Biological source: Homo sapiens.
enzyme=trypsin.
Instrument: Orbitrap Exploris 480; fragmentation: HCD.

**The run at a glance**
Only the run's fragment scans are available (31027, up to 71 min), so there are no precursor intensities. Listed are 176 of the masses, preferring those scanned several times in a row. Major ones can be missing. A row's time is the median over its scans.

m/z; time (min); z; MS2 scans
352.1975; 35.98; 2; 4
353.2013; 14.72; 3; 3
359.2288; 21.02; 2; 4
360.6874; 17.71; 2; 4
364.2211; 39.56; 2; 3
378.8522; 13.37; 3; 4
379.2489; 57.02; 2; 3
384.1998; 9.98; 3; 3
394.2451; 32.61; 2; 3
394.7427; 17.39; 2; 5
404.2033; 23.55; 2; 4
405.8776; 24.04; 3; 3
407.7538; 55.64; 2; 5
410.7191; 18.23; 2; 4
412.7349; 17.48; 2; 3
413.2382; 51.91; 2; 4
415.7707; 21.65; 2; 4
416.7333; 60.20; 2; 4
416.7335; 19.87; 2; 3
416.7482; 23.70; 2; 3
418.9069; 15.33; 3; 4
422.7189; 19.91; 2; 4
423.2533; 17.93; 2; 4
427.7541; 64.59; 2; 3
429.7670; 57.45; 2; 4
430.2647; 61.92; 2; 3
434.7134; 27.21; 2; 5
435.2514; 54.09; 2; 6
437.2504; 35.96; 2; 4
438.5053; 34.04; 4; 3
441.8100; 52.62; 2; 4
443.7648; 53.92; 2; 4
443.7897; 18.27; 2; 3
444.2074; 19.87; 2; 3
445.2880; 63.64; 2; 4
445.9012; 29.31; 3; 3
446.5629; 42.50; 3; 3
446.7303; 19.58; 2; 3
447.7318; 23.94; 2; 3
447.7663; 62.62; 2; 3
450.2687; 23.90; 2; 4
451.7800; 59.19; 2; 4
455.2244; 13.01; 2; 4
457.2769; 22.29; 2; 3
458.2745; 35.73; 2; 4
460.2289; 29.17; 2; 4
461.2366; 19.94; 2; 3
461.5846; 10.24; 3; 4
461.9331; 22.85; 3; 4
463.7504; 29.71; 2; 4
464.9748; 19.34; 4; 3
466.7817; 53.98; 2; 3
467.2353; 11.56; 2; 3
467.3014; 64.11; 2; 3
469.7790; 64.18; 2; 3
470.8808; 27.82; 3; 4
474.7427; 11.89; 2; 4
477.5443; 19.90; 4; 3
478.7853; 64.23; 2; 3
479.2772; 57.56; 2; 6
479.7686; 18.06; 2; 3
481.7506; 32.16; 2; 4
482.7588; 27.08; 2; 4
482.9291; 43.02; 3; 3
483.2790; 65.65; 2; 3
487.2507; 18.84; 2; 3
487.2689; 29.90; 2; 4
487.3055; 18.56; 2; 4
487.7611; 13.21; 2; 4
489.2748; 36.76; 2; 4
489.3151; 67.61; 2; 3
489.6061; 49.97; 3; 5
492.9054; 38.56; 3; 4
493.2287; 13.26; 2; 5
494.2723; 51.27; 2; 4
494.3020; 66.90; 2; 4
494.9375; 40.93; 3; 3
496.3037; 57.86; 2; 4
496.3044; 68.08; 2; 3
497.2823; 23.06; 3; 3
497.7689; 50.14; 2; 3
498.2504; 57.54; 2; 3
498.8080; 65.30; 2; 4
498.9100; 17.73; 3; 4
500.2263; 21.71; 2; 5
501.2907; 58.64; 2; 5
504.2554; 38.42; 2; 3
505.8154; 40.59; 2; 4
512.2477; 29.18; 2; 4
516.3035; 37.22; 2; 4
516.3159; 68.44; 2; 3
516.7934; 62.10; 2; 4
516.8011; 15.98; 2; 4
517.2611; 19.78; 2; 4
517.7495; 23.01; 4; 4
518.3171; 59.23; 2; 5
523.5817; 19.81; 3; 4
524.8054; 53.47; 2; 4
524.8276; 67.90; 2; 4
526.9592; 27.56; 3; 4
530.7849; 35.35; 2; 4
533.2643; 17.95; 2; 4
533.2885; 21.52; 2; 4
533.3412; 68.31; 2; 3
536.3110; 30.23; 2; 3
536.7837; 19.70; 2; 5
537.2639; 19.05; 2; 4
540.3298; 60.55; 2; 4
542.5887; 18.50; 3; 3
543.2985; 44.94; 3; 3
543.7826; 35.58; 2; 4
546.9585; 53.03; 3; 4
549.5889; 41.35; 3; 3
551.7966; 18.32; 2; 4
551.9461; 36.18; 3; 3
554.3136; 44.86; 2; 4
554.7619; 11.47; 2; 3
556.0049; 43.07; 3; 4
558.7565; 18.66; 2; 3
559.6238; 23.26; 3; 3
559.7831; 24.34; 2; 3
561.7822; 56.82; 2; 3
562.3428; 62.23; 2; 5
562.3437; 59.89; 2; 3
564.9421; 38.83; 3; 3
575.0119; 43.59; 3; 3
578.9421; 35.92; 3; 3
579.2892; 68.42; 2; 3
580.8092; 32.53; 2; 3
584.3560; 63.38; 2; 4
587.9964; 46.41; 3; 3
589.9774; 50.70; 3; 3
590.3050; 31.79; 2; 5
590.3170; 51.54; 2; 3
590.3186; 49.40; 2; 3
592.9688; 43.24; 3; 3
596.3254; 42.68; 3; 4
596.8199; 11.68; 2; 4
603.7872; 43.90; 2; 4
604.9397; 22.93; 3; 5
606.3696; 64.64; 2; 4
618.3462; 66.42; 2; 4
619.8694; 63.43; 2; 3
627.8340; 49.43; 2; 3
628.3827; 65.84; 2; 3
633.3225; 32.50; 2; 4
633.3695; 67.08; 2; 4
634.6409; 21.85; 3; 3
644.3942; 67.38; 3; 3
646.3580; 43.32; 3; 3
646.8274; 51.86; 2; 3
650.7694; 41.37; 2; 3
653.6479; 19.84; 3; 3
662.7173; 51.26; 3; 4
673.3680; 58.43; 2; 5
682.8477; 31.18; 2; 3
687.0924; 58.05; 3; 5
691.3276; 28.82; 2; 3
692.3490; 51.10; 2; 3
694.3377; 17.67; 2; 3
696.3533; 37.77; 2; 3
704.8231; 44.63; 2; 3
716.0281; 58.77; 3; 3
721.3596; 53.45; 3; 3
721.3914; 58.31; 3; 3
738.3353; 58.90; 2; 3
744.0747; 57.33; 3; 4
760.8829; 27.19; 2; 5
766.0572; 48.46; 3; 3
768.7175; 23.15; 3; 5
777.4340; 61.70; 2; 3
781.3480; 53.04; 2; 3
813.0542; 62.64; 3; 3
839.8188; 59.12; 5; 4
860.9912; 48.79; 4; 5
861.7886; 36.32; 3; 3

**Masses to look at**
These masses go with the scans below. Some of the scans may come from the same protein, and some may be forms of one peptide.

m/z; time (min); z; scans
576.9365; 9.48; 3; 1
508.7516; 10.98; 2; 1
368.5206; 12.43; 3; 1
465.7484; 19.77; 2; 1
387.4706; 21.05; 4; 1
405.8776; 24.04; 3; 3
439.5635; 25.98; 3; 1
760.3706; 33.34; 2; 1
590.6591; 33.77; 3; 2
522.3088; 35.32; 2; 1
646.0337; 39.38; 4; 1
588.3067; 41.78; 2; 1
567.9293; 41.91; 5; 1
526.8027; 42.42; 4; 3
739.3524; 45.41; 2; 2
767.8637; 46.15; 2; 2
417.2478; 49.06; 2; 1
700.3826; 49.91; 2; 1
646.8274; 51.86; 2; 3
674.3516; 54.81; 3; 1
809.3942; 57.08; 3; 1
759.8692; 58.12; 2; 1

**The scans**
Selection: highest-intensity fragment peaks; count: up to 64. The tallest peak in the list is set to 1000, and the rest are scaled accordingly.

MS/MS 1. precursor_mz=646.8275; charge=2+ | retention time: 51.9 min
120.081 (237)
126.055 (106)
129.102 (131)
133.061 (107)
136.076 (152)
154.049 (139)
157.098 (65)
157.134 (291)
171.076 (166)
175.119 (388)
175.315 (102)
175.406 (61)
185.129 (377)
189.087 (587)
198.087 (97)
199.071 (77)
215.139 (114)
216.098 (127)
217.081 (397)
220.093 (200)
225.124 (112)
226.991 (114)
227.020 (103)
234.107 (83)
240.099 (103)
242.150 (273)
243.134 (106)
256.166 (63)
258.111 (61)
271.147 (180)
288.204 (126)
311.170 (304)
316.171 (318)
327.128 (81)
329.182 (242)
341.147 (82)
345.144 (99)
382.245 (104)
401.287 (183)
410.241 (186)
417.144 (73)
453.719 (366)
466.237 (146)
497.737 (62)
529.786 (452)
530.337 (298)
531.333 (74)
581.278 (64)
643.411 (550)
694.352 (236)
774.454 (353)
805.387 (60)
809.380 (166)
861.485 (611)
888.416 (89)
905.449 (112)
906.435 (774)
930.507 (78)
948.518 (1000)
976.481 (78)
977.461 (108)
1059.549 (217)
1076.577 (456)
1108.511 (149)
Putative IDs:
- SEQSSMLELLR (0.99)
Identified fragments:
m/z 175.119: y1
m/z 288.204: y2
m/z 401.287: y3
m/z 530.337: y4
m/z 643.411: y5
m/z 774.454: y6
m/z 861.485: y7
m/z 948.518: y8
m/z 1076.577: y9
m/z 217.081: b2
m/z 345.144: b3
m/z 930.507: y8-H2O
m/z 1059.549: y9-NH3
m/z 529.786: y9-H2O^2
m/z 199.071: b2-H2O
m/z 327.128: b3-H2O
m/z 189.087: a2
m/z 198.087: int QS-H2O
m/z 215.139: int LE-CO
m/z 216.098: int QS
m/z 225.124: int LE-H2O
m/z 243.134: int LE

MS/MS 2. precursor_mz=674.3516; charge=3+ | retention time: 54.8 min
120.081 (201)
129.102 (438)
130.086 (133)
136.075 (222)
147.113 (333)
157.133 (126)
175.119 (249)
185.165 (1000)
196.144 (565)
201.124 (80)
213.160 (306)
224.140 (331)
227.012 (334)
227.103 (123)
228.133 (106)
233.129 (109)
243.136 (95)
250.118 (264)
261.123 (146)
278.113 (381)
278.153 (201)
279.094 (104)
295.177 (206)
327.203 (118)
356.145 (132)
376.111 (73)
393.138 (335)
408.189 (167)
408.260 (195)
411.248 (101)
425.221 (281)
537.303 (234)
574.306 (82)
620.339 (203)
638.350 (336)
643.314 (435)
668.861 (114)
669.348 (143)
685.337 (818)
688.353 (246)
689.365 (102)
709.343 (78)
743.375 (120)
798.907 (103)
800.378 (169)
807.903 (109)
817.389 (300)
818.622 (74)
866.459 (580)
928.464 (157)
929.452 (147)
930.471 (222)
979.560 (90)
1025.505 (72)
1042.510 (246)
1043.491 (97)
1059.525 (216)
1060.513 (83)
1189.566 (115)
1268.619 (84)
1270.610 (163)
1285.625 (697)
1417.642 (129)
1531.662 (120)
Putative IDs:
- QLALET(-18.01)IDINKDPYFMK (0.60)
- QLALE(-18.01)TIDINKDPYFMK (0.25)
These differ only in where the modification sits.
Identified fragments, assuming the first:
m/z 147.113: y1
m/z 278.153: y2
m/z 425.221: y3
m/z 685.337: y5
m/z 928.464: y7
m/z 1042.510: y8
m/z 1270.610: y10
m/z 638.350: b6
m/z 866.459: b8
m/z 668.861: b12^2
m/z 798.907: b14^2
m/z 129.102: y1-H2O
m/z 130.086: y1-NH3
m/z 261.123: y2-NH3
m/z 408.189: y3-NH3
m/z 224.140: b2-H2O
m/z 295.177: b3-H2O
m/z 408.260: b4-H2O
m/z 537.303: b5-H2O
m/z 620.339: b6-H2O
m/z 929.452: b16-NH3^2
m/z 228.133: int IN
m/z 120.081: Imm-F
m/z 136.075: Imm-Y

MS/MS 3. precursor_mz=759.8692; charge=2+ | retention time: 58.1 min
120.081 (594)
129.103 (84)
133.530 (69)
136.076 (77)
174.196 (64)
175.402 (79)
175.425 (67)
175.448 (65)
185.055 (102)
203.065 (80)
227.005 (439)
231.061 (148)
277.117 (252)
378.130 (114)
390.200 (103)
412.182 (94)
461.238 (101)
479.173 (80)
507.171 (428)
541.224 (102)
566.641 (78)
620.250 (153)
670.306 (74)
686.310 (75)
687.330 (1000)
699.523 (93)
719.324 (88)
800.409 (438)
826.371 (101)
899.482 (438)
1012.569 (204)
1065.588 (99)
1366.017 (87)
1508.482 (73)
Putative IDs: unknown

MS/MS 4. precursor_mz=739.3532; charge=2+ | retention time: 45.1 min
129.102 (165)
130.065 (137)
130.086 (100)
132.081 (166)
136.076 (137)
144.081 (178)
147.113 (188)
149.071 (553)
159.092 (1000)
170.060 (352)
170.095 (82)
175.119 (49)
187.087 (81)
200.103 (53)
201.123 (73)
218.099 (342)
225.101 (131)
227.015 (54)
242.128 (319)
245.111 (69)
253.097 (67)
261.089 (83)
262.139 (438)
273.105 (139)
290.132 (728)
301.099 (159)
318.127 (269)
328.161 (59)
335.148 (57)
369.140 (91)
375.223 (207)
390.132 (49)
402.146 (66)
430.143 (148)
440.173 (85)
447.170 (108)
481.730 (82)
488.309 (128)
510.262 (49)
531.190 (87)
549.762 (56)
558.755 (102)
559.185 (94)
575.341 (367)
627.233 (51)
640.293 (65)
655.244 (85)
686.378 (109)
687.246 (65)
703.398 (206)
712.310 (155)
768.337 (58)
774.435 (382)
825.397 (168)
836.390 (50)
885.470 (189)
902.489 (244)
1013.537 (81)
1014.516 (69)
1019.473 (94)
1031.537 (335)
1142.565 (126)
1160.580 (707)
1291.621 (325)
Putative IDs:
- WMEEQAQSLIDK (0.99)
Identified fragments:
m/z 147.113: y1
m/z 262.139: y2
m/z 375.223: y3
m/z 488.309: y4
m/z 575.341: y5
m/z 703.398: y6
m/z 774.435: y7
m/z 902.489: y8
m/z 1031.537: y9
m/z 1160.580: y10
m/z 1291.621: y11
m/z 318.127: b2
m/z 447.170: b3
m/z 129.102: y1-H2O
m/z 130.086: y1-NH3
m/z 245.111: y2-NH3
m/z 686.378: y6-NH3
m/z 885.470: y8-NH3
m/z 1014.516: y9-NH3
m/z 1142.565: y10-H2O
m/z 687.246: b5-NH3
m/z 290.132: a2
m/z 200.103: int QA
m/z 201.123: int SL
m/z 261.089: int ME
m/z 328.161: int QAQ
m/z 390.132: int MEE
m/z 159.092: Imm-W

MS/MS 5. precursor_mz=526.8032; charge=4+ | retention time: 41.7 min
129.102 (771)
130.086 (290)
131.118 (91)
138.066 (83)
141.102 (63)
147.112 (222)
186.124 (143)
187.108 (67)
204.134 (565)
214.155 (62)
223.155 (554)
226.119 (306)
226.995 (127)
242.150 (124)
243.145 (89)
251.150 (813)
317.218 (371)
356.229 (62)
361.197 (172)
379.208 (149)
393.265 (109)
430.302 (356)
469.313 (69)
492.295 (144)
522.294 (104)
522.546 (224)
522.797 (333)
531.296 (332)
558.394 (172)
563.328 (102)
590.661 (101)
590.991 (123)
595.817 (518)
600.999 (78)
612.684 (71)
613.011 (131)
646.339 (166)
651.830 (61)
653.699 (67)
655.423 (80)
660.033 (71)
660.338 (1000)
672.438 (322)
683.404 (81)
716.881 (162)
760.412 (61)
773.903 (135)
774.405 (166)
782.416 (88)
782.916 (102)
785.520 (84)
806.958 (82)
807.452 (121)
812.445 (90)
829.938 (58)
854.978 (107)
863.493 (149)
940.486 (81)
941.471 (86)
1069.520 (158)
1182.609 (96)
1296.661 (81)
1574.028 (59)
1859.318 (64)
Putative IDs:
- HLQLAIRNDEELNKLLGK (0.99)
Identified fragments:
m/z 147.112: y1
m/z 204.134: y2
m/z 317.218: y3
m/z 430.302: y4
m/z 558.394: y5
m/z 672.438: y6
m/z 785.520: y7
m/z 393.265: y7^2
m/z 806.958: y14^2
m/z 863.493: y15^2
m/z 251.150: b2
m/z 379.208: b3
m/z 492.295: b4
m/z 563.328: b5
m/z 531.296: b9^2
m/z 595.817: b10^2
m/z 660.338: b11^2
m/z 716.881: b12^2
m/z 773.903: b13^2
m/z 129.102: y1-H2O
m/z 130.086: y1-NH3
m/z 186.124: y2-H2O
m/z 187.108: y2-NH3
m/z 854.978: y15-NH3^2
m/z 361.197: b3-H2O
m/z 651.830: b11-NH3^2
m/z 223.155: a2
m/z 522.294: parent-H2O^4
m/z 522.546: parent-NH3^4
m/z 214.155: int LQ-CO
m/z 242.150: int LQ
m/z 243.145: int NK
m/z 356.229: int LNK
m/z 469.313: int LNKL
m/z 522.797: parent-NH3^4 M+1
m/z 774.405: b13^2 M+1

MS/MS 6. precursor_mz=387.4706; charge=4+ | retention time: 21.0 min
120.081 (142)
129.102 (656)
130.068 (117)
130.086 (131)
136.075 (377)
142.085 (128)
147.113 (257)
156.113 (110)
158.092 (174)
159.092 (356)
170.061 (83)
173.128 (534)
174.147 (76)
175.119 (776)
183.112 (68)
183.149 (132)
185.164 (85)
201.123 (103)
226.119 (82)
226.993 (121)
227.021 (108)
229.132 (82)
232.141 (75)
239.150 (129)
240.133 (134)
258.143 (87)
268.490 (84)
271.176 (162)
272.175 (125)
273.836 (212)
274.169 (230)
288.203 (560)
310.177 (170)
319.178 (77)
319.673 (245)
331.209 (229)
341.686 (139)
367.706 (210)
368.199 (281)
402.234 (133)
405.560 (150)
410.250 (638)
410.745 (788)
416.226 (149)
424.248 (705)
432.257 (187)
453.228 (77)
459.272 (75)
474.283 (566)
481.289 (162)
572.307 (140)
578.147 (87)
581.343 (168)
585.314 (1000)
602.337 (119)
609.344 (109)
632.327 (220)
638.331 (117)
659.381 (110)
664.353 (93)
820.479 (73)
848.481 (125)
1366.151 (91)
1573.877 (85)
Putative IDs:
- (-17.03)-QKQNRPIPQWIR (0.99)
Identified fragments:
m/z 175.119: y1
m/z 288.203: y2
m/z 474.283: y3
m/z 602.337: y4
m/z 240.133: b2
m/z 368.199: b3
m/z 638.331: b5
m/z 319.673: b5^2
m/z 848.481: b7
m/z 158.092: y1-NH3
m/z 271.176: y2-NH3
m/z 229.132: y3-NH3^2
m/z 585.314: y4-NH3
m/z 341.686: y5-NH3^2
m/z 416.226: b7-NH3^2
m/z 820.479: a7
m/z 481.289: int NRPI
m/z 159.092: Imm-W

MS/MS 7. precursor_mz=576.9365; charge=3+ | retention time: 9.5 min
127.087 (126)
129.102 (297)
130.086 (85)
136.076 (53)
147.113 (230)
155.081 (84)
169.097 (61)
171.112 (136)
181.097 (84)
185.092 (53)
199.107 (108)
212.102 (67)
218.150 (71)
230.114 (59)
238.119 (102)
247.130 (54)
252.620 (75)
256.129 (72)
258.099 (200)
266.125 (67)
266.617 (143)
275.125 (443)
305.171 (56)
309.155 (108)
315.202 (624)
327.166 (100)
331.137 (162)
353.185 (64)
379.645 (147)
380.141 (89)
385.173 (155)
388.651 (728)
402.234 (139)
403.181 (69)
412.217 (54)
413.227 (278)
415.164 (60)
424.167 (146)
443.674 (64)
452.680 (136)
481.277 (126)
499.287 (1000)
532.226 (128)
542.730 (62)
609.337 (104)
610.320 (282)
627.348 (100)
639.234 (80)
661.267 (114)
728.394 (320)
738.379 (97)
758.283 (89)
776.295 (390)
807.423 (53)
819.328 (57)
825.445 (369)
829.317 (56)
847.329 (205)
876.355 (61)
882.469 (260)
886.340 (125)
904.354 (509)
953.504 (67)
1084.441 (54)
Putative IDs:
- HHQEEDAGPTQPSPAK (0.99)
Identified fragments:
m/z 147.113: y1
m/z 218.150: y2
m/z 315.202: y3
m/z 402.234: y4
m/z 499.287: y5
m/z 627.348: y6
m/z 728.394: y7
m/z 825.445: y8
m/z 413.227: y8^2
m/z 882.469: y9
m/z 953.504: y10
m/z 275.125: b2
m/z 403.181: b3
m/z 532.226: b4
m/z 266.617: b4^2
m/z 661.267: b5
m/z 331.137: b5^2
m/z 776.295: b6
m/z 388.651: b6^2
m/z 847.329: b7
m/z 424.167: b7^2
m/z 904.354: b8
m/z 452.680: b8^2
m/z 129.102: y1-H2O
m/z 130.086: y1-NH3
m/z 481.277: y5-H2O
m/z 609.337: y6-H2O
m/z 610.320: y6-NH3
m/z 305.171: y6-H2O^2
m/z 385.173: b3-H2O
m/z 758.283: b6-H2O
m/z 379.645: b6-H2O^2
m/z 380.141: b6-NH3^2
m/z 829.317: b7-H2O
m/z 415.164: b7-H2O^2
m/z 886.340: b8-H2O
m/z 443.674: b8-H2O^2
m/z 1084.441: b10-H2O
m/z 542.730: b10-H2O^2
m/z 247.130: a2
m/z 876.355: a8
m/z 127.087: int GP-CO
m/z 155.081: int GP
m/z 169.097: int PA
m/z 171.112: int PT-CO
m/z 181.097: int PT-H2O
m/z 185.092: int PS
m/z 199.107: int PT
m/z 212.102: int TQ-H2O
m/z 230.114: int TQ
m/z 238.119: int GPT-H2O
m/z 256.129: int GPT
m/z 266.125: int HQ
m/z 309.155: int PTQ-H2O
m/z 327.166: int PTQ
m/z 353.185: int PSPA

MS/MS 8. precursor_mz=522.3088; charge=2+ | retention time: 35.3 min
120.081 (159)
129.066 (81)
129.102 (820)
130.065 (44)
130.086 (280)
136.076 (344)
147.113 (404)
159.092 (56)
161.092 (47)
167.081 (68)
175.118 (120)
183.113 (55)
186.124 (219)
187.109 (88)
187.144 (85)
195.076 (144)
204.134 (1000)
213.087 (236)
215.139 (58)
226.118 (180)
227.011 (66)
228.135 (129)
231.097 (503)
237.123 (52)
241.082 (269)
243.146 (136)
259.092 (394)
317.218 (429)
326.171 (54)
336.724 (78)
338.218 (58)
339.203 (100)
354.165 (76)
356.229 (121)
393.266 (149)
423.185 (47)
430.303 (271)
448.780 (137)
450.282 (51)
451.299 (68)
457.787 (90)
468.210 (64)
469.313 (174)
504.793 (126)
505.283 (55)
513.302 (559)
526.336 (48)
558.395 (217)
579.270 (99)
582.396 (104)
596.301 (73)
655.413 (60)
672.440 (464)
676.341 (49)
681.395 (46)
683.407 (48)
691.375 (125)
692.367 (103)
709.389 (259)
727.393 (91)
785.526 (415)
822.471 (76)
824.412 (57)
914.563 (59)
Against scan 5, this peptide measures about 1060.58 Da lighter. The peaks in common include scan 5's y1, y2, y3, y4, y5, y6, y7 and y7^2.
Putative IDs:
- EELNKLLGK (0.99)
Identified fragments:
m/z 147.113: y1
m/z 204.134: y2
m/z 317.218: y3
m/z 430.303: y4
m/z 558.395: y5
m/z 672.440: y6
m/z 336.724: y6^2
m/z 785.526: y7
m/z 393.266: y7^2
m/z 914.563: y8
m/z 457.787: y8^2
m/z 259.092: b2
m/z 727.393: b6
m/z 129.102: y1-H2O
m/z 130.086: y1-NH3
m/z 186.124: y2-H2O
m/z 187.109: y2-NH3
m/z 655.413: y6-NH3
m/z 448.780: y8-H2O^2
m/z 241.082: b2-H2O
m/z 354.165: b3-H2O
m/z 468.210: b4-H2O
m/z 596.301: b5-H2O
m/z 709.389: b6-H2O
m/z 822.471: b7-H2O
m/z 231.097: a2
m/z 513.302: parent-H2O^2
m/z 228.135: int LN
m/z 243.146: int NK
m/z 356.229: int LNK
m/z 469.313: int LNKL

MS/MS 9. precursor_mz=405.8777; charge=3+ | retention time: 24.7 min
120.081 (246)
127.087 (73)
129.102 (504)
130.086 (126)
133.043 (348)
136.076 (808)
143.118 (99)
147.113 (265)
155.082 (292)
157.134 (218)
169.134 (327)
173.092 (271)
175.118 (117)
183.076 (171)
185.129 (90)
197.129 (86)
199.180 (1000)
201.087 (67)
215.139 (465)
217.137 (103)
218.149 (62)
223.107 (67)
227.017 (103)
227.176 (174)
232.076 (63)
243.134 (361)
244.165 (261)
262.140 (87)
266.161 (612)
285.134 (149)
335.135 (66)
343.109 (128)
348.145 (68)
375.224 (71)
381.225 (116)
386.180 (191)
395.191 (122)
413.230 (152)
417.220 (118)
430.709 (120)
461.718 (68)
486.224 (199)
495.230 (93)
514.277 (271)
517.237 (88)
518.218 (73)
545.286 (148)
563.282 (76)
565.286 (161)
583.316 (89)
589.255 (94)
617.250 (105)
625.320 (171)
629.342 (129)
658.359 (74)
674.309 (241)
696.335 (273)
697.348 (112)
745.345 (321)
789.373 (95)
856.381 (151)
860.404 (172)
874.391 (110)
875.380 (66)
Putative IDs:
- LLEAC(+57.02)TFHKP (0.99)
Identified fragments:
m/z 244.165: y2
m/z 381.225: y3
m/z 629.342: y5
m/z 789.373: y6
m/z 395.191: y6^2
m/z 860.404: y7
m/z 430.709: y7^2
m/z 495.230: y8^2
m/z 227.176: b2
m/z 386.180: y6-H2O^2
m/z 486.224: y8-H2O^2
m/z 199.180: a2
m/z 413.230: int FHK
m/z 514.277: int TFHK
m/z 120.081: Imm-F
m/z 133.043: Imm-C(cam)

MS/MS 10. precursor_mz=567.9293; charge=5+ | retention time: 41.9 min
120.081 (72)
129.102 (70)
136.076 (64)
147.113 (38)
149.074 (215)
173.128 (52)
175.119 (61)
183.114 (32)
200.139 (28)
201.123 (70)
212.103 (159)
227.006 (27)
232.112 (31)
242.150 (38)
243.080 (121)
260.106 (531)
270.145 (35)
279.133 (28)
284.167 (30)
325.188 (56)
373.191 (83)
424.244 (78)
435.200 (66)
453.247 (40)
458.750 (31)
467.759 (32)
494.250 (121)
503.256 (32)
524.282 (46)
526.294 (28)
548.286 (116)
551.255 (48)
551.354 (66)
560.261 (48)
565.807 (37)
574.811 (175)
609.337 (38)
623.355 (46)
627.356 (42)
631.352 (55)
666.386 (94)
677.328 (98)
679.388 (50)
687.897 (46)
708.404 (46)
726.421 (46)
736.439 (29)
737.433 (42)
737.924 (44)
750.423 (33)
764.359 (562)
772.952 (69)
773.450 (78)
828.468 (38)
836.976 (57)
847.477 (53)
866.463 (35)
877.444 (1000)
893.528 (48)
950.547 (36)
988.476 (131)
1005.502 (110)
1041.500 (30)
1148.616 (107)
Putative IDs:
- VTIAQGGVLPNIQAVLLPK(+57.02)KTESHHK (0.50)
- VTIAQGGVLPNIQAVLLPKK(+57.02)TESHHK (0.10)
- VTIAQGGVLPNIQAVLLPKKTESH(+57.02)HK (0.05)
These differ only in where the modification sits.
Identified fragments, assuming the first:
m/z 147.113: y1
m/z 284.167: y2
m/z 866.463: y7
m/z 526.294: y8^2
m/z 1148.616: y9
m/z 574.811: y9^2
m/z 631.352: y10^2
m/z 687.897: y11^2
m/z 737.433: y12^2
m/z 772.952: y13^2
m/z 836.976: y14^2
m/z 893.528: y15^2
m/z 950.547: y16^2
m/z 666.386: y17^3
m/z 201.123: b2
m/z 627.356: b7
m/z 726.421: b8
m/z 129.102: y1-H2O
m/z 565.807: y9-H2O^2
m/z 679.388: y11-NH3^2
m/z 828.468: y14-NH3^2
m/z 183.114: b2-H2O
m/z 609.337: b7-H2O
m/z 708.404: b8-H2O
m/z 173.128: a2
m/z 325.188: int LPN
m/z 453.247: int PNIQ
m/z 524.282: int PNIQA
m/z 623.355: int PNIQAV
m/z 773.450: y13^2 M+1

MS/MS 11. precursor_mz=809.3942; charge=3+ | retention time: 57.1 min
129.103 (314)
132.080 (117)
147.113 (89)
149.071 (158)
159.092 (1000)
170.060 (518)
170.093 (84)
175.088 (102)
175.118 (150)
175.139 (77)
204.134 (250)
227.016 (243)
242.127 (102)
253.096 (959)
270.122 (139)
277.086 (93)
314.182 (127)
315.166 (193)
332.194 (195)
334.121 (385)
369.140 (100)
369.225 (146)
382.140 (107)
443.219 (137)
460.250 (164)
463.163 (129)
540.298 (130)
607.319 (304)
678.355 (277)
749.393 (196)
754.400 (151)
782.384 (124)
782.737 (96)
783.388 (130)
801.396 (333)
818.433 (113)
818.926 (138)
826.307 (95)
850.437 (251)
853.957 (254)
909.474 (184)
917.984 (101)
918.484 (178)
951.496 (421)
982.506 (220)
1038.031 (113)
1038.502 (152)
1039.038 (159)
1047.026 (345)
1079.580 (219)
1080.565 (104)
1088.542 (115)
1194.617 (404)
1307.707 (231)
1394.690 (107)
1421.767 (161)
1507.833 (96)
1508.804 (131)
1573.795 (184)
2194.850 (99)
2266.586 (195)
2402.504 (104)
Putative IDs:
- WM(+15.99)EEQAQSLIDKTTAAFQQGK (0.99)
Identified fragments:
m/z 147.113: y1
m/z 204.134: y2
m/z 332.194: y3
m/z 460.250: y4
m/z 607.319: y5
m/z 678.355: y6
m/z 749.393: y7
m/z 850.437: y8
m/z 951.496: y9
m/z 1079.580: y10
m/z 540.298: y10^2
m/z 1194.617: y11
m/z 1307.707: y12
m/z 754.400: y14^2
m/z 818.433: y15^2
m/z 853.957: y16^2
m/z 917.984: y17^2
m/z 982.506: y18^2
m/z 1047.026: y19^2
m/z 334.121: b2
m/z 463.163: b3
m/z 129.103: y1-H2O
m/z 314.182: y3-H2O
m/z 315.166: y3-NH3
m/z 443.219: y4-NH3
m/z 909.474: y17-NH3^2
m/z 1038.031: y19-H2O^2
m/z 1038.502: y19-NH3^2
m/z 270.122: b2-CH4SO
m/z 277.086: int M(+15.99)E
m/z 159.092: Imm-W
m/z 918.484: y17^2 M+1

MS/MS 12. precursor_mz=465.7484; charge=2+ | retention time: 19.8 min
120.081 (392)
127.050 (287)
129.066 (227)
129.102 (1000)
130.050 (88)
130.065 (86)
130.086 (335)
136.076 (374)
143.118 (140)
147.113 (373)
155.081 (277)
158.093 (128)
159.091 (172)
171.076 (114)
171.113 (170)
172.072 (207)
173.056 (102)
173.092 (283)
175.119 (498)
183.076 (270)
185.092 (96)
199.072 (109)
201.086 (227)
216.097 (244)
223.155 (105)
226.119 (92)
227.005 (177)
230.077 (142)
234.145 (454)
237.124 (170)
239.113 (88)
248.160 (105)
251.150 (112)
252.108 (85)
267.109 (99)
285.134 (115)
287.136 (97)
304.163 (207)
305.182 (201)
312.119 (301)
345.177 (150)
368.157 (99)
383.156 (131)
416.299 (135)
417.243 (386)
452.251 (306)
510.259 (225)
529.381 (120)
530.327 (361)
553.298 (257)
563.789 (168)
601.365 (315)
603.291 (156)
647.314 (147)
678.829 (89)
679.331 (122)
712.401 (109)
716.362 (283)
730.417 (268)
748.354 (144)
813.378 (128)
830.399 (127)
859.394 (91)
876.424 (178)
Putative IDs:
- EAEALIER (0.95)
Identified fragments:
m/z 175.119: y1
m/z 304.163: y2
m/z 417.243: y3
m/z 530.327: y4
m/z 601.365: y5
m/z 730.417: y6
m/z 201.086: b2
m/z 158.093: y1-NH3
m/z 287.136: y2-NH3
m/z 712.401: y6-H2O
m/z 183.076: b2-H2O
m/z 312.119: b3-H2O
m/z 383.156: b4-H2O
m/z 173.092: a2

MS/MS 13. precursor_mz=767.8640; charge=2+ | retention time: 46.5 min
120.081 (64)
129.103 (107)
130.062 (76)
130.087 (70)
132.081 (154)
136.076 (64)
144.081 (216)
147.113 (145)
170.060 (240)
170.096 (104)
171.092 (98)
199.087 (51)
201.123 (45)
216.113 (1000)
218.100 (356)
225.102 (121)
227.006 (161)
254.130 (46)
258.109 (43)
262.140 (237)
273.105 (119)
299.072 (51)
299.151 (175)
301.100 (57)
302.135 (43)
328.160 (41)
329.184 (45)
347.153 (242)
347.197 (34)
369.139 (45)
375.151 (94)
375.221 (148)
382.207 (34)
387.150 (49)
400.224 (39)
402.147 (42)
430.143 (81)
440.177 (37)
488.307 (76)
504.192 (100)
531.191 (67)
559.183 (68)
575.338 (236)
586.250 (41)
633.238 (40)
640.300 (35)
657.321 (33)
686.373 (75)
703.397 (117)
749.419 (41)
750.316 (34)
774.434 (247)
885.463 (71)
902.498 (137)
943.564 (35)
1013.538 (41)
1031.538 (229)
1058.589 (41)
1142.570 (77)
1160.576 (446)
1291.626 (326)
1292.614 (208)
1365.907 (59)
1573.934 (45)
Compared with scan 4, the neutral mass is about 57.02 Da heavier. Recurring here: scan 4's y4, y5, y6, y7, y8, y9, y10 and y11. Moved by the same mass: that scan's b2 to 375.151, b3 to 504.192.
Putative IDs:
- (+57.02)-WMEEQAQSLIDK (0.85)
Identified fragments:
m/z 147.113: y1
m/z 262.140: y2
m/z 375.221: y3
m/z 488.307: y4
m/z 575.338: y5
m/z 703.397: y6
m/z 774.434: y7
m/z 902.498: y8
m/z 1031.538: y9
m/z 1160.576: y10
m/z 1291.626: y11
m/z 375.151: b2
m/z 504.192: b3
m/z 633.238: b4
m/z 129.103: y1-H2O
m/z 130.087: y1-NH3
m/z 686.373: y6-NH3
m/z 885.463: y8-NH3
m/z 1013.538: y9-H2O
m/z 1142.570: y10-H2O
m/z 216.113: a1
m/z 347.153: a2
m/z 201.123: int SL
m/z 258.109: int EQ
m/z 328.160: int QAQ
m/z 329.184: int QSL
m/z 369.139: int EEQ-H2O
m/z 387.150: int EEQ

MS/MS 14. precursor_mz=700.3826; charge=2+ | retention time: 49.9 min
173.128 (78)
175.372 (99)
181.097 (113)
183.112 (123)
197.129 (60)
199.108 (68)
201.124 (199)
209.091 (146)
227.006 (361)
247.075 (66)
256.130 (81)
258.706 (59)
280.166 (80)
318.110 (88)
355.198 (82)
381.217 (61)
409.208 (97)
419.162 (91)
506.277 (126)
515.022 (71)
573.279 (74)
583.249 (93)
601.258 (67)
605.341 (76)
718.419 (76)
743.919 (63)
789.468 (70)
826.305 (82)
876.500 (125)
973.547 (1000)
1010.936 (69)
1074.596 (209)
Putative IDs:
- EPVTPSALVLMSR (0.99)
Identified fragments:
m/z 506.277: y4
m/z 605.341: y5
m/z 718.419: y6
m/z 789.468: y7
m/z 876.500: y8
m/z 973.547: y9
m/z 1074.596: y10
m/z 209.091: b2-H2O
m/z 409.208: b4-H2O
m/z 199.108: a2
m/z 173.128: int VT-CO
m/z 183.112: int VT-H2O
m/z 197.129: int PV
m/z 201.124: int VT
m/z 256.130: int PSA

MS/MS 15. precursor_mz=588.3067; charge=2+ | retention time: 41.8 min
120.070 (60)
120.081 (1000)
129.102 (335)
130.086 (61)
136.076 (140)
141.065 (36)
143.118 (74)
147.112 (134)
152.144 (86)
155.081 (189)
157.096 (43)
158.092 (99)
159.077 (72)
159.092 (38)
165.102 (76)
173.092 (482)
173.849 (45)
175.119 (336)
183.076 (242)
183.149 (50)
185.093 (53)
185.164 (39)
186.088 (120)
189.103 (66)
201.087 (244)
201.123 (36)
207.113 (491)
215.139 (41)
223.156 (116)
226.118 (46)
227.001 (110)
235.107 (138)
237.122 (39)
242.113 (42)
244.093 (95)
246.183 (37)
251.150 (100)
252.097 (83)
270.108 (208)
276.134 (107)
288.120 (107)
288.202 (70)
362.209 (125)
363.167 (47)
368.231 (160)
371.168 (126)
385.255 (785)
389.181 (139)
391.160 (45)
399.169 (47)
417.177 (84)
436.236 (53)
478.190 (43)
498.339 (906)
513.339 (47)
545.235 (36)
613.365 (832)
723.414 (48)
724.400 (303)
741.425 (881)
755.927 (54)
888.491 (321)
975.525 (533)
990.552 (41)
Putative IDs:
- EASFQDLPLR (0.99)
Identified fragments:
m/z 175.119: y1
m/z 288.202: y2
m/z 385.255: y3
m/z 498.339: y4
m/z 613.365: y5
m/z 741.425: y6
m/z 888.491: y7
m/z 975.525: y8
m/z 201.087: b2
m/z 288.120: b3
m/z 158.092: y1-NH3
m/z 368.231: y3-NH3
m/z 723.414: y6-H2O
m/z 724.400: y6-NH3
m/z 362.209: y6-H2O^2
m/z 436.236: y7-NH3^2
m/z 183.076: b2-H2O
m/z 270.108: b3-H2O
m/z 417.177: b4-H2O
m/z 545.235: b5-H2O
m/z 173.092: a2
m/z 141.065: int AS-H2O
m/z 159.077: int AS
m/z 207.113: int SF-CO
m/z 235.107: int SF
m/z 244.093: int QD
m/z 276.134: int FQ
m/z 363.167: int SFQ
m/z 391.160: int FQD
m/z 478.190: int SFQD
m/z 120.081: Imm-F

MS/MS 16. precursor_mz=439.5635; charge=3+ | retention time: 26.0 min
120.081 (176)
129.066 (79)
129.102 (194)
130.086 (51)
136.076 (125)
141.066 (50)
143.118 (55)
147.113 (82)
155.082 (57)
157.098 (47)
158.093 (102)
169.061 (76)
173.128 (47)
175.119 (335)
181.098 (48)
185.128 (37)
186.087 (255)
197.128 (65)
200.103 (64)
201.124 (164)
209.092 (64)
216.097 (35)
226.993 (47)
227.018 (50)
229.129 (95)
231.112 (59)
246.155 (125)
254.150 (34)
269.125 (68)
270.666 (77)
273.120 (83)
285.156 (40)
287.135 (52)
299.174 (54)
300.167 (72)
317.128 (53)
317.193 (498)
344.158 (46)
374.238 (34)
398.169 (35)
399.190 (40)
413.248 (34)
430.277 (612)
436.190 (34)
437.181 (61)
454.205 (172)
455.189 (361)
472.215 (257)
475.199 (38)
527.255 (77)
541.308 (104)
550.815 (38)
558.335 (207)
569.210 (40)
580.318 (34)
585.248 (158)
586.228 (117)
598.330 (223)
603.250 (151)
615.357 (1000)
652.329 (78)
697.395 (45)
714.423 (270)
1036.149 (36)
Putative IDs:
- QASQGMVGQLAAR (0.99)
Identified fragments:
m/z 175.119: y1
m/z 246.155: y2
m/z 317.193: y3
m/z 430.277: y4
m/z 558.335: y5
m/z 615.357: y6
m/z 714.423: y7
m/z 200.103: b2
m/z 287.135: b3
m/z 472.215: b5
m/z 603.250: b6
m/z 158.093: y1-NH3
m/z 229.129: y2-NH3
m/z 300.167: y3-NH3
m/z 413.248: y4-NH3
m/z 541.308: y5-NH3
m/z 598.330: y6-NH3
m/z 697.395: y7-NH3
m/z 269.125: b3-H2O
m/z 398.169: b4-NH3
m/z 454.205: b5-H2O
m/z 455.189: b5-NH3
m/z 585.248: b6-H2O
m/z 586.228: b6-NH3
m/z 129.102: int VG-CO
m/z 157.098: int VG
m/z 185.128: int LA
m/z 186.087: int QG
m/z 216.097: int SQ
m/z 273.120: int SQG
m/z 285.156: int VGQ
m/z 299.174: int GQL
m/z 317.128: int QGM
m/z 344.158: int ASQG

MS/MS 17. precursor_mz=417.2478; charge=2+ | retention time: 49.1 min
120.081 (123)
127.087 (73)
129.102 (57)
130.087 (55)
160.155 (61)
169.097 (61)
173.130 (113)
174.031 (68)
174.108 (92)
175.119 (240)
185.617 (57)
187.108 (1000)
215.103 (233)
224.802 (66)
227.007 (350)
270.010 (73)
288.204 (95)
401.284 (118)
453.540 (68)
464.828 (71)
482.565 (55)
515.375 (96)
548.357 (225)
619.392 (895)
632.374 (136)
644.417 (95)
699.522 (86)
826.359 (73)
Putative IDs:
- DVAFLLR (0.99)
Identified fragments:
m/z 175.119: y1
m/z 288.204: y2
m/z 401.284: y3
m/z 548.357: y4
m/z 619.392: y5
m/z 215.103: b2
m/z 187.108: a2
m/z 120.081: Imm-F

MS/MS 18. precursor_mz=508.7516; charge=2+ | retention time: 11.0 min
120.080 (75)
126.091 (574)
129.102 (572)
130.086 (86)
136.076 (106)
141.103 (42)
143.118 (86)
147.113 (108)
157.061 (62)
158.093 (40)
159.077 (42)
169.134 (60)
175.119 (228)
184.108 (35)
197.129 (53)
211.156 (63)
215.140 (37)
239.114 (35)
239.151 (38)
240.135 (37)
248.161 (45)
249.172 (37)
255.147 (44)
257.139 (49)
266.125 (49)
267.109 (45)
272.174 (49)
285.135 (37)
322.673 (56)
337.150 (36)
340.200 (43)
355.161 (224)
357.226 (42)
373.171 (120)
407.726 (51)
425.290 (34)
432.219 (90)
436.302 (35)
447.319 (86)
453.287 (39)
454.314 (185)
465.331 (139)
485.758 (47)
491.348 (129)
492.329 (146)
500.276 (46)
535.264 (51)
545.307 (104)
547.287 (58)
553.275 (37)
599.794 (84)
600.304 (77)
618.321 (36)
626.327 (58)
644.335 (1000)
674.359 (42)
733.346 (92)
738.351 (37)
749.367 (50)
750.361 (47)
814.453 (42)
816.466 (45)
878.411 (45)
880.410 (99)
Putative IDs: no peptide assigned

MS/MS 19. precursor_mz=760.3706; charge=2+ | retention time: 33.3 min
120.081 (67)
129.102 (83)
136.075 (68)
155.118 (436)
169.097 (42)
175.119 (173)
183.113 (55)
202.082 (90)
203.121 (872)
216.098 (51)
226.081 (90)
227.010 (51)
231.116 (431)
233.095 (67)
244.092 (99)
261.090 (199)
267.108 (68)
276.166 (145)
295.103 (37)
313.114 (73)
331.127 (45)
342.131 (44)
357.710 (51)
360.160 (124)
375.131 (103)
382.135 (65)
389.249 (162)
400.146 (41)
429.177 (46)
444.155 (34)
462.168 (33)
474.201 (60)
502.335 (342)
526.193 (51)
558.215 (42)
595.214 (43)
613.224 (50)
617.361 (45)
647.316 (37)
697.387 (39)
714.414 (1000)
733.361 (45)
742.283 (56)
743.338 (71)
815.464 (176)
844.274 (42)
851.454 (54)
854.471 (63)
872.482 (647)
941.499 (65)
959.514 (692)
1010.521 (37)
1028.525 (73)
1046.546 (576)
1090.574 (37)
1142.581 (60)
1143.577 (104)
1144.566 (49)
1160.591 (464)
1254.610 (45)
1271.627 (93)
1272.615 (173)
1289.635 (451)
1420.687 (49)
Putative IDs:
- VMENSSGTPDILTR (0.90)
Identified fragments:
m/z 175.119: y1
m/z 276.166: y2
m/z 389.249: y3
m/z 502.335: y4
m/z 617.361: y5
m/z 714.414: y6
m/z 815.464: y7
m/z 872.482: y8
m/z 959.514: y9
m/z 1046.546: y10
m/z 1160.591: y11
m/z 1289.635: y12
m/z 231.116: b2
m/z 360.160: b3
m/z 474.201: b4
m/z 697.387: y6-NH3
m/z 854.471: y8-H2O
m/z 941.499: y9-H2O
m/z 1142.581: y11-H2O
m/z 1271.627: y12-H2O
m/z 1272.615: y12-NH3
m/z 203.121: a2
m/z 202.082: int NS
m/z 216.098: int EN-CO
m/z 226.081: int EN-H2O
m/z 233.095: int ME-CO
m/z 244.092: int EN
m/z 261.090: int ME
m/z 313.114: int ENS-H2O
m/z 331.127: int ENS
m/z 375.131: int MEN
m/z 462.168: int MENS

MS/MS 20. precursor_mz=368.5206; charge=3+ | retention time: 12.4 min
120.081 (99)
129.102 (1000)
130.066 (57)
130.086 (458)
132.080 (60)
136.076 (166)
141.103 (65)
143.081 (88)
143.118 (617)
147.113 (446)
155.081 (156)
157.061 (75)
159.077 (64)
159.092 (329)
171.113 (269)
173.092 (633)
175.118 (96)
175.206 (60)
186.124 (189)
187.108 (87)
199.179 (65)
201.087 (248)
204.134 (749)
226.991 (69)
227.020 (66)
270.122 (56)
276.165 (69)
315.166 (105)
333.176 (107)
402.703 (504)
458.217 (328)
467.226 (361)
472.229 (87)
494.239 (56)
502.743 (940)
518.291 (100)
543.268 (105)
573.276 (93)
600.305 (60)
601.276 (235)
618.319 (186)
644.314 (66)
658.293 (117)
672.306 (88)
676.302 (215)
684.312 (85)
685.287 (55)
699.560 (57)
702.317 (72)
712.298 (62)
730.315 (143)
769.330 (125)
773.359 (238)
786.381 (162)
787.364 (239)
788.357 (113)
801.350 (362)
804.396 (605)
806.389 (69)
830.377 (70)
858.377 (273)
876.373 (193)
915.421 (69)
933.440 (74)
Putative IDs:
- VAEWREEGK (0.99)
Identified fragments:
m/z 147.113: y1
m/z 204.134: y2
m/z 333.176: y3
m/z 618.319: y5
m/z 804.396: y6
m/z 402.703: y6^2
m/z 933.440: y7
m/z 467.226: y7^2
m/z 502.743: y8^2
m/z 171.113: b2
m/z 129.102: y1-H2O
m/z 130.086: y1-NH3
m/z 186.124: y2-H2O
m/z 187.108: y2-NH3
m/z 315.166: y3-H2O
m/z 600.305: y5-H2O
m/z 786.381: y6-H2O
m/z 458.217: y7-H2O^2
m/z 143.118: a2
m/z 173.092: int AE-CO
m/z 201.087: int AE
m/z 472.229: int EWR
m/z 543.268: int AEWR
m/z 601.276: int EWRE
m/z 159.092: Imm-W

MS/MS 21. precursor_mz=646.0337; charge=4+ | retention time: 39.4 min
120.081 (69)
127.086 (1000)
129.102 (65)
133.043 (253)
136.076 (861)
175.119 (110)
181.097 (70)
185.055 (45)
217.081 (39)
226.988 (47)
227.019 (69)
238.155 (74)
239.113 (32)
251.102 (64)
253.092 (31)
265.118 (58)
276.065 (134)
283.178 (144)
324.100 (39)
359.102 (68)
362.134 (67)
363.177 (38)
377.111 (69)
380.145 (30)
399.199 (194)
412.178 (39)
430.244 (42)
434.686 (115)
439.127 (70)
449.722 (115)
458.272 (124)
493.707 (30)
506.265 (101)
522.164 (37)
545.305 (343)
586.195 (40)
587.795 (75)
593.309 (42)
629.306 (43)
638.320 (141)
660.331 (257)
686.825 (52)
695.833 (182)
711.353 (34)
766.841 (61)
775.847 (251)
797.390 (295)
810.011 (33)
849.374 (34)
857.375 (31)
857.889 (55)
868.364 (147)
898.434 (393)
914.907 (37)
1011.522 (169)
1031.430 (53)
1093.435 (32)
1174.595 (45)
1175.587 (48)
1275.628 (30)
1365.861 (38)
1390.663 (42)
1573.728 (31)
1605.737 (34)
Putative IDs:
- PK(+57.02)FYC(+57.02)DYC(+57.02)DTYLTHDSPSVR (0.40)
- (+57.02)-PKFYC(+57.02)DYC(+57.02)DTYLTHDSPSVR (0.30)
These differ only in where the modification sits.
Identified fragments, assuming the first:
m/z 175.119: y1
m/z 458.272: y4
m/z 545.305: y5
m/z 660.331: y6
m/z 797.390: y7
m/z 399.199: y7^2
m/z 898.434: y8
m/z 449.722: y8^2
m/z 1011.522: y9
m/z 506.265: y9^2
m/z 1174.595: y10
m/z 587.795: y10^2
m/z 1275.628: y11
m/z 638.320: y11^2
m/z 1390.663: y12
m/z 695.833: y12^2
m/z 775.847: y13^2
m/z 857.375: y14^2
m/z 283.178: b2
m/z 430.244: b3
m/z 593.309: b4
m/z 868.364: b6
m/z 434.686: b6^2
m/z 1031.430: b7
m/z 686.825: y12-H2O^2
m/z 766.841: y13-H2O^2
m/z 217.081: int DT
m/z 239.113: int TH
m/z 253.092: int HD
m/z 265.118: int TY
m/z 276.065: int C(+57.02)D
m/z 324.100: int YC(+57.02)
m/z 359.102: int C(+57.02)DT-H2O
m/z 362.134: int DTY-H2O
m/z 377.111: int C(+57.02)DT
m/z 380.145: int DTY
m/z 439.127: int YC(+57.02)D
m/z 586.195: int FYC(+57.02)D
m/z 120.081: Imm-F
m/z 133.043: Imm-C(cam)
m/z 136.076: Imm-Y

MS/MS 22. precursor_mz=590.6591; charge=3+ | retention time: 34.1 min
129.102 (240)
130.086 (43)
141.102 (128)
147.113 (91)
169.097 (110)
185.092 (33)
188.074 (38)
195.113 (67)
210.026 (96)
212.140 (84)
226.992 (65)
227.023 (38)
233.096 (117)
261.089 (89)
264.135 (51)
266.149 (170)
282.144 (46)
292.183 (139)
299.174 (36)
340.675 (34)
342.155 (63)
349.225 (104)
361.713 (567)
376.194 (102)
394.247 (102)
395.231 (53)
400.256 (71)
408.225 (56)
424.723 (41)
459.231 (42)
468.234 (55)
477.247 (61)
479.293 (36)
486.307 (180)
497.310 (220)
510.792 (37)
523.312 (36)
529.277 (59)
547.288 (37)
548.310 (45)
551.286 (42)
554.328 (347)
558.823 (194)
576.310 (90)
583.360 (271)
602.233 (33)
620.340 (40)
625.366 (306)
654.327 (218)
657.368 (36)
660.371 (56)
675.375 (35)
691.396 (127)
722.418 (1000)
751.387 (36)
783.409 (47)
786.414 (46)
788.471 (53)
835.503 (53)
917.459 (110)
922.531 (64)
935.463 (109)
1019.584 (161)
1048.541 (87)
Putative IDs:
- MEKPPAPPSLPAGPPGVK (0.99)
Identified fragments:
m/z 147.113: y1
m/z 400.256: y4
m/z 497.310: y5
m/z 554.328: y6
m/z 625.366: y7
m/z 722.418: y8
m/z 361.713: y8^2
m/z 835.503: y9
m/z 922.531: y10
m/z 1019.584: y11
m/z 558.823: y12^2
m/z 691.396: y15^2
m/z 261.089: b2
m/z 654.327: b6
m/z 751.387: b7
m/z 376.194: b7^2
m/z 424.723: b8^2
m/z 935.463: b9
m/z 468.234: b9^2
m/z 1048.541: b10
m/z 129.102: y1-H2O
m/z 130.086: y1-NH3
m/z 917.459: b9-H2O
m/z 459.231: b9-H2O^2
m/z 233.096: a2
m/z 141.102: int PA-CO
m/z 169.097: int PA
m/z 185.092: int PS
m/z 195.113: int PP
m/z 264.135: int PPS-H2O
m/z 266.149: int PPA
m/z 282.144: int PPS
m/z 394.247: int KPPA
m/z 395.231: int PPSL
m/z 477.247: int PAGPPG
m/z 547.288: int PPAPPS

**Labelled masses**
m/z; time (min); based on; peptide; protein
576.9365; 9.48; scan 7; HHQEEDAGPTQPSPAK; INO80B
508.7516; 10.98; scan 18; no label; -
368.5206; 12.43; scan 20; VAEWREEGK; RUVBL2
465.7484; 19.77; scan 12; EAEALIER; VPS52
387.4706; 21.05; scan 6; (-17.03)-QKQNRPIPQWIR; RPL39P5 (or a close relative)
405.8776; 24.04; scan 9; LLEAC(+57.02)TFHKP; TF of Bos taurus, a contaminant
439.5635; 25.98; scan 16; QASQGMVGQLAAR; RUVBL2
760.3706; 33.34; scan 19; VMENSSGTPDILTR; AURKB
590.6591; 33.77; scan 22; MEKPPAPPSLPAGPPGVK; SF3A2
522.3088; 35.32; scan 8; EELNKLLGK; H2AC7 (or a close relative)
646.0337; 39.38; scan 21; PK(+57.02)FYC(+57.02)DYC(+57.02)DTYLTHDSPSVR (only a guess); SNRPC, if the peptide is right
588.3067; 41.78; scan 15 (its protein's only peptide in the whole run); EASFQDLPLR; CECR2 (rests on one peptide)
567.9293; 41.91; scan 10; VTIAQGGVLPNIQAVLLPK(+57.02)KTESHHK (uncertain); H2AC7 (or a close relative), if the peptide is right
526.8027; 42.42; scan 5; HLQLAIRNDEELNKLLGK; H2AC7 (or a close relative)
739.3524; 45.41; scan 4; WMEEQAQSLIDK; SNRPC
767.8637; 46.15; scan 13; (+57.02)-WMEEQAQSLIDK; SNRPC
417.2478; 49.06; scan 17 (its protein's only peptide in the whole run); DVAFLLR; ARSK (rests on one peptide)
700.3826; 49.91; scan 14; EPVTPSALVLMSR; AURKB
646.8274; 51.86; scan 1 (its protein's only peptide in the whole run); SEQSSMLELLR; VPS53 (rests on one peptide)
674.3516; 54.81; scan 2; QLALET(-18.01)IDINKDPYFMK (site uncertain); SF3A2
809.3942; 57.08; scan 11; WM(+15.99)EEQAQSLIDKTTAAFQQGK; SNRPC
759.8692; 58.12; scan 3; no label; -

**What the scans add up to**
- Scans 2 and 22: 2 peptides of Splicing factor 3A subunit 2 (SF3A2, Q15428). These scans cover residues 32-48 and 214-231 of its 464 residues.
- Scans 4, 11 and 13: 2 peptides of U1 small nuclear ribonucleoprotein C (SNRPC, P09234). These scans cover residues 41-61 of its 159 residues. Scan 21 may belong here too.
- Scans 5 and 8: 2 peptides of Histone H2A type 1-D (H2AC7, P20671). These scans cover residues 83-100 of its 130 residues. Each could also come from a close relative. Scan 10 may belong here too.
- Scans 14 and 19: 2 peptides of Aurora kinase B (AURKB, Q96GD4). These scans cover residues 32-44 and 57-70 of its 344 residues.
- Scans 16 and 20: 2 peptides of RuvB-like 2 (RUVBL2, Q9Y230). These scans cover residues 41-53 and 280-288 of its 463 residues.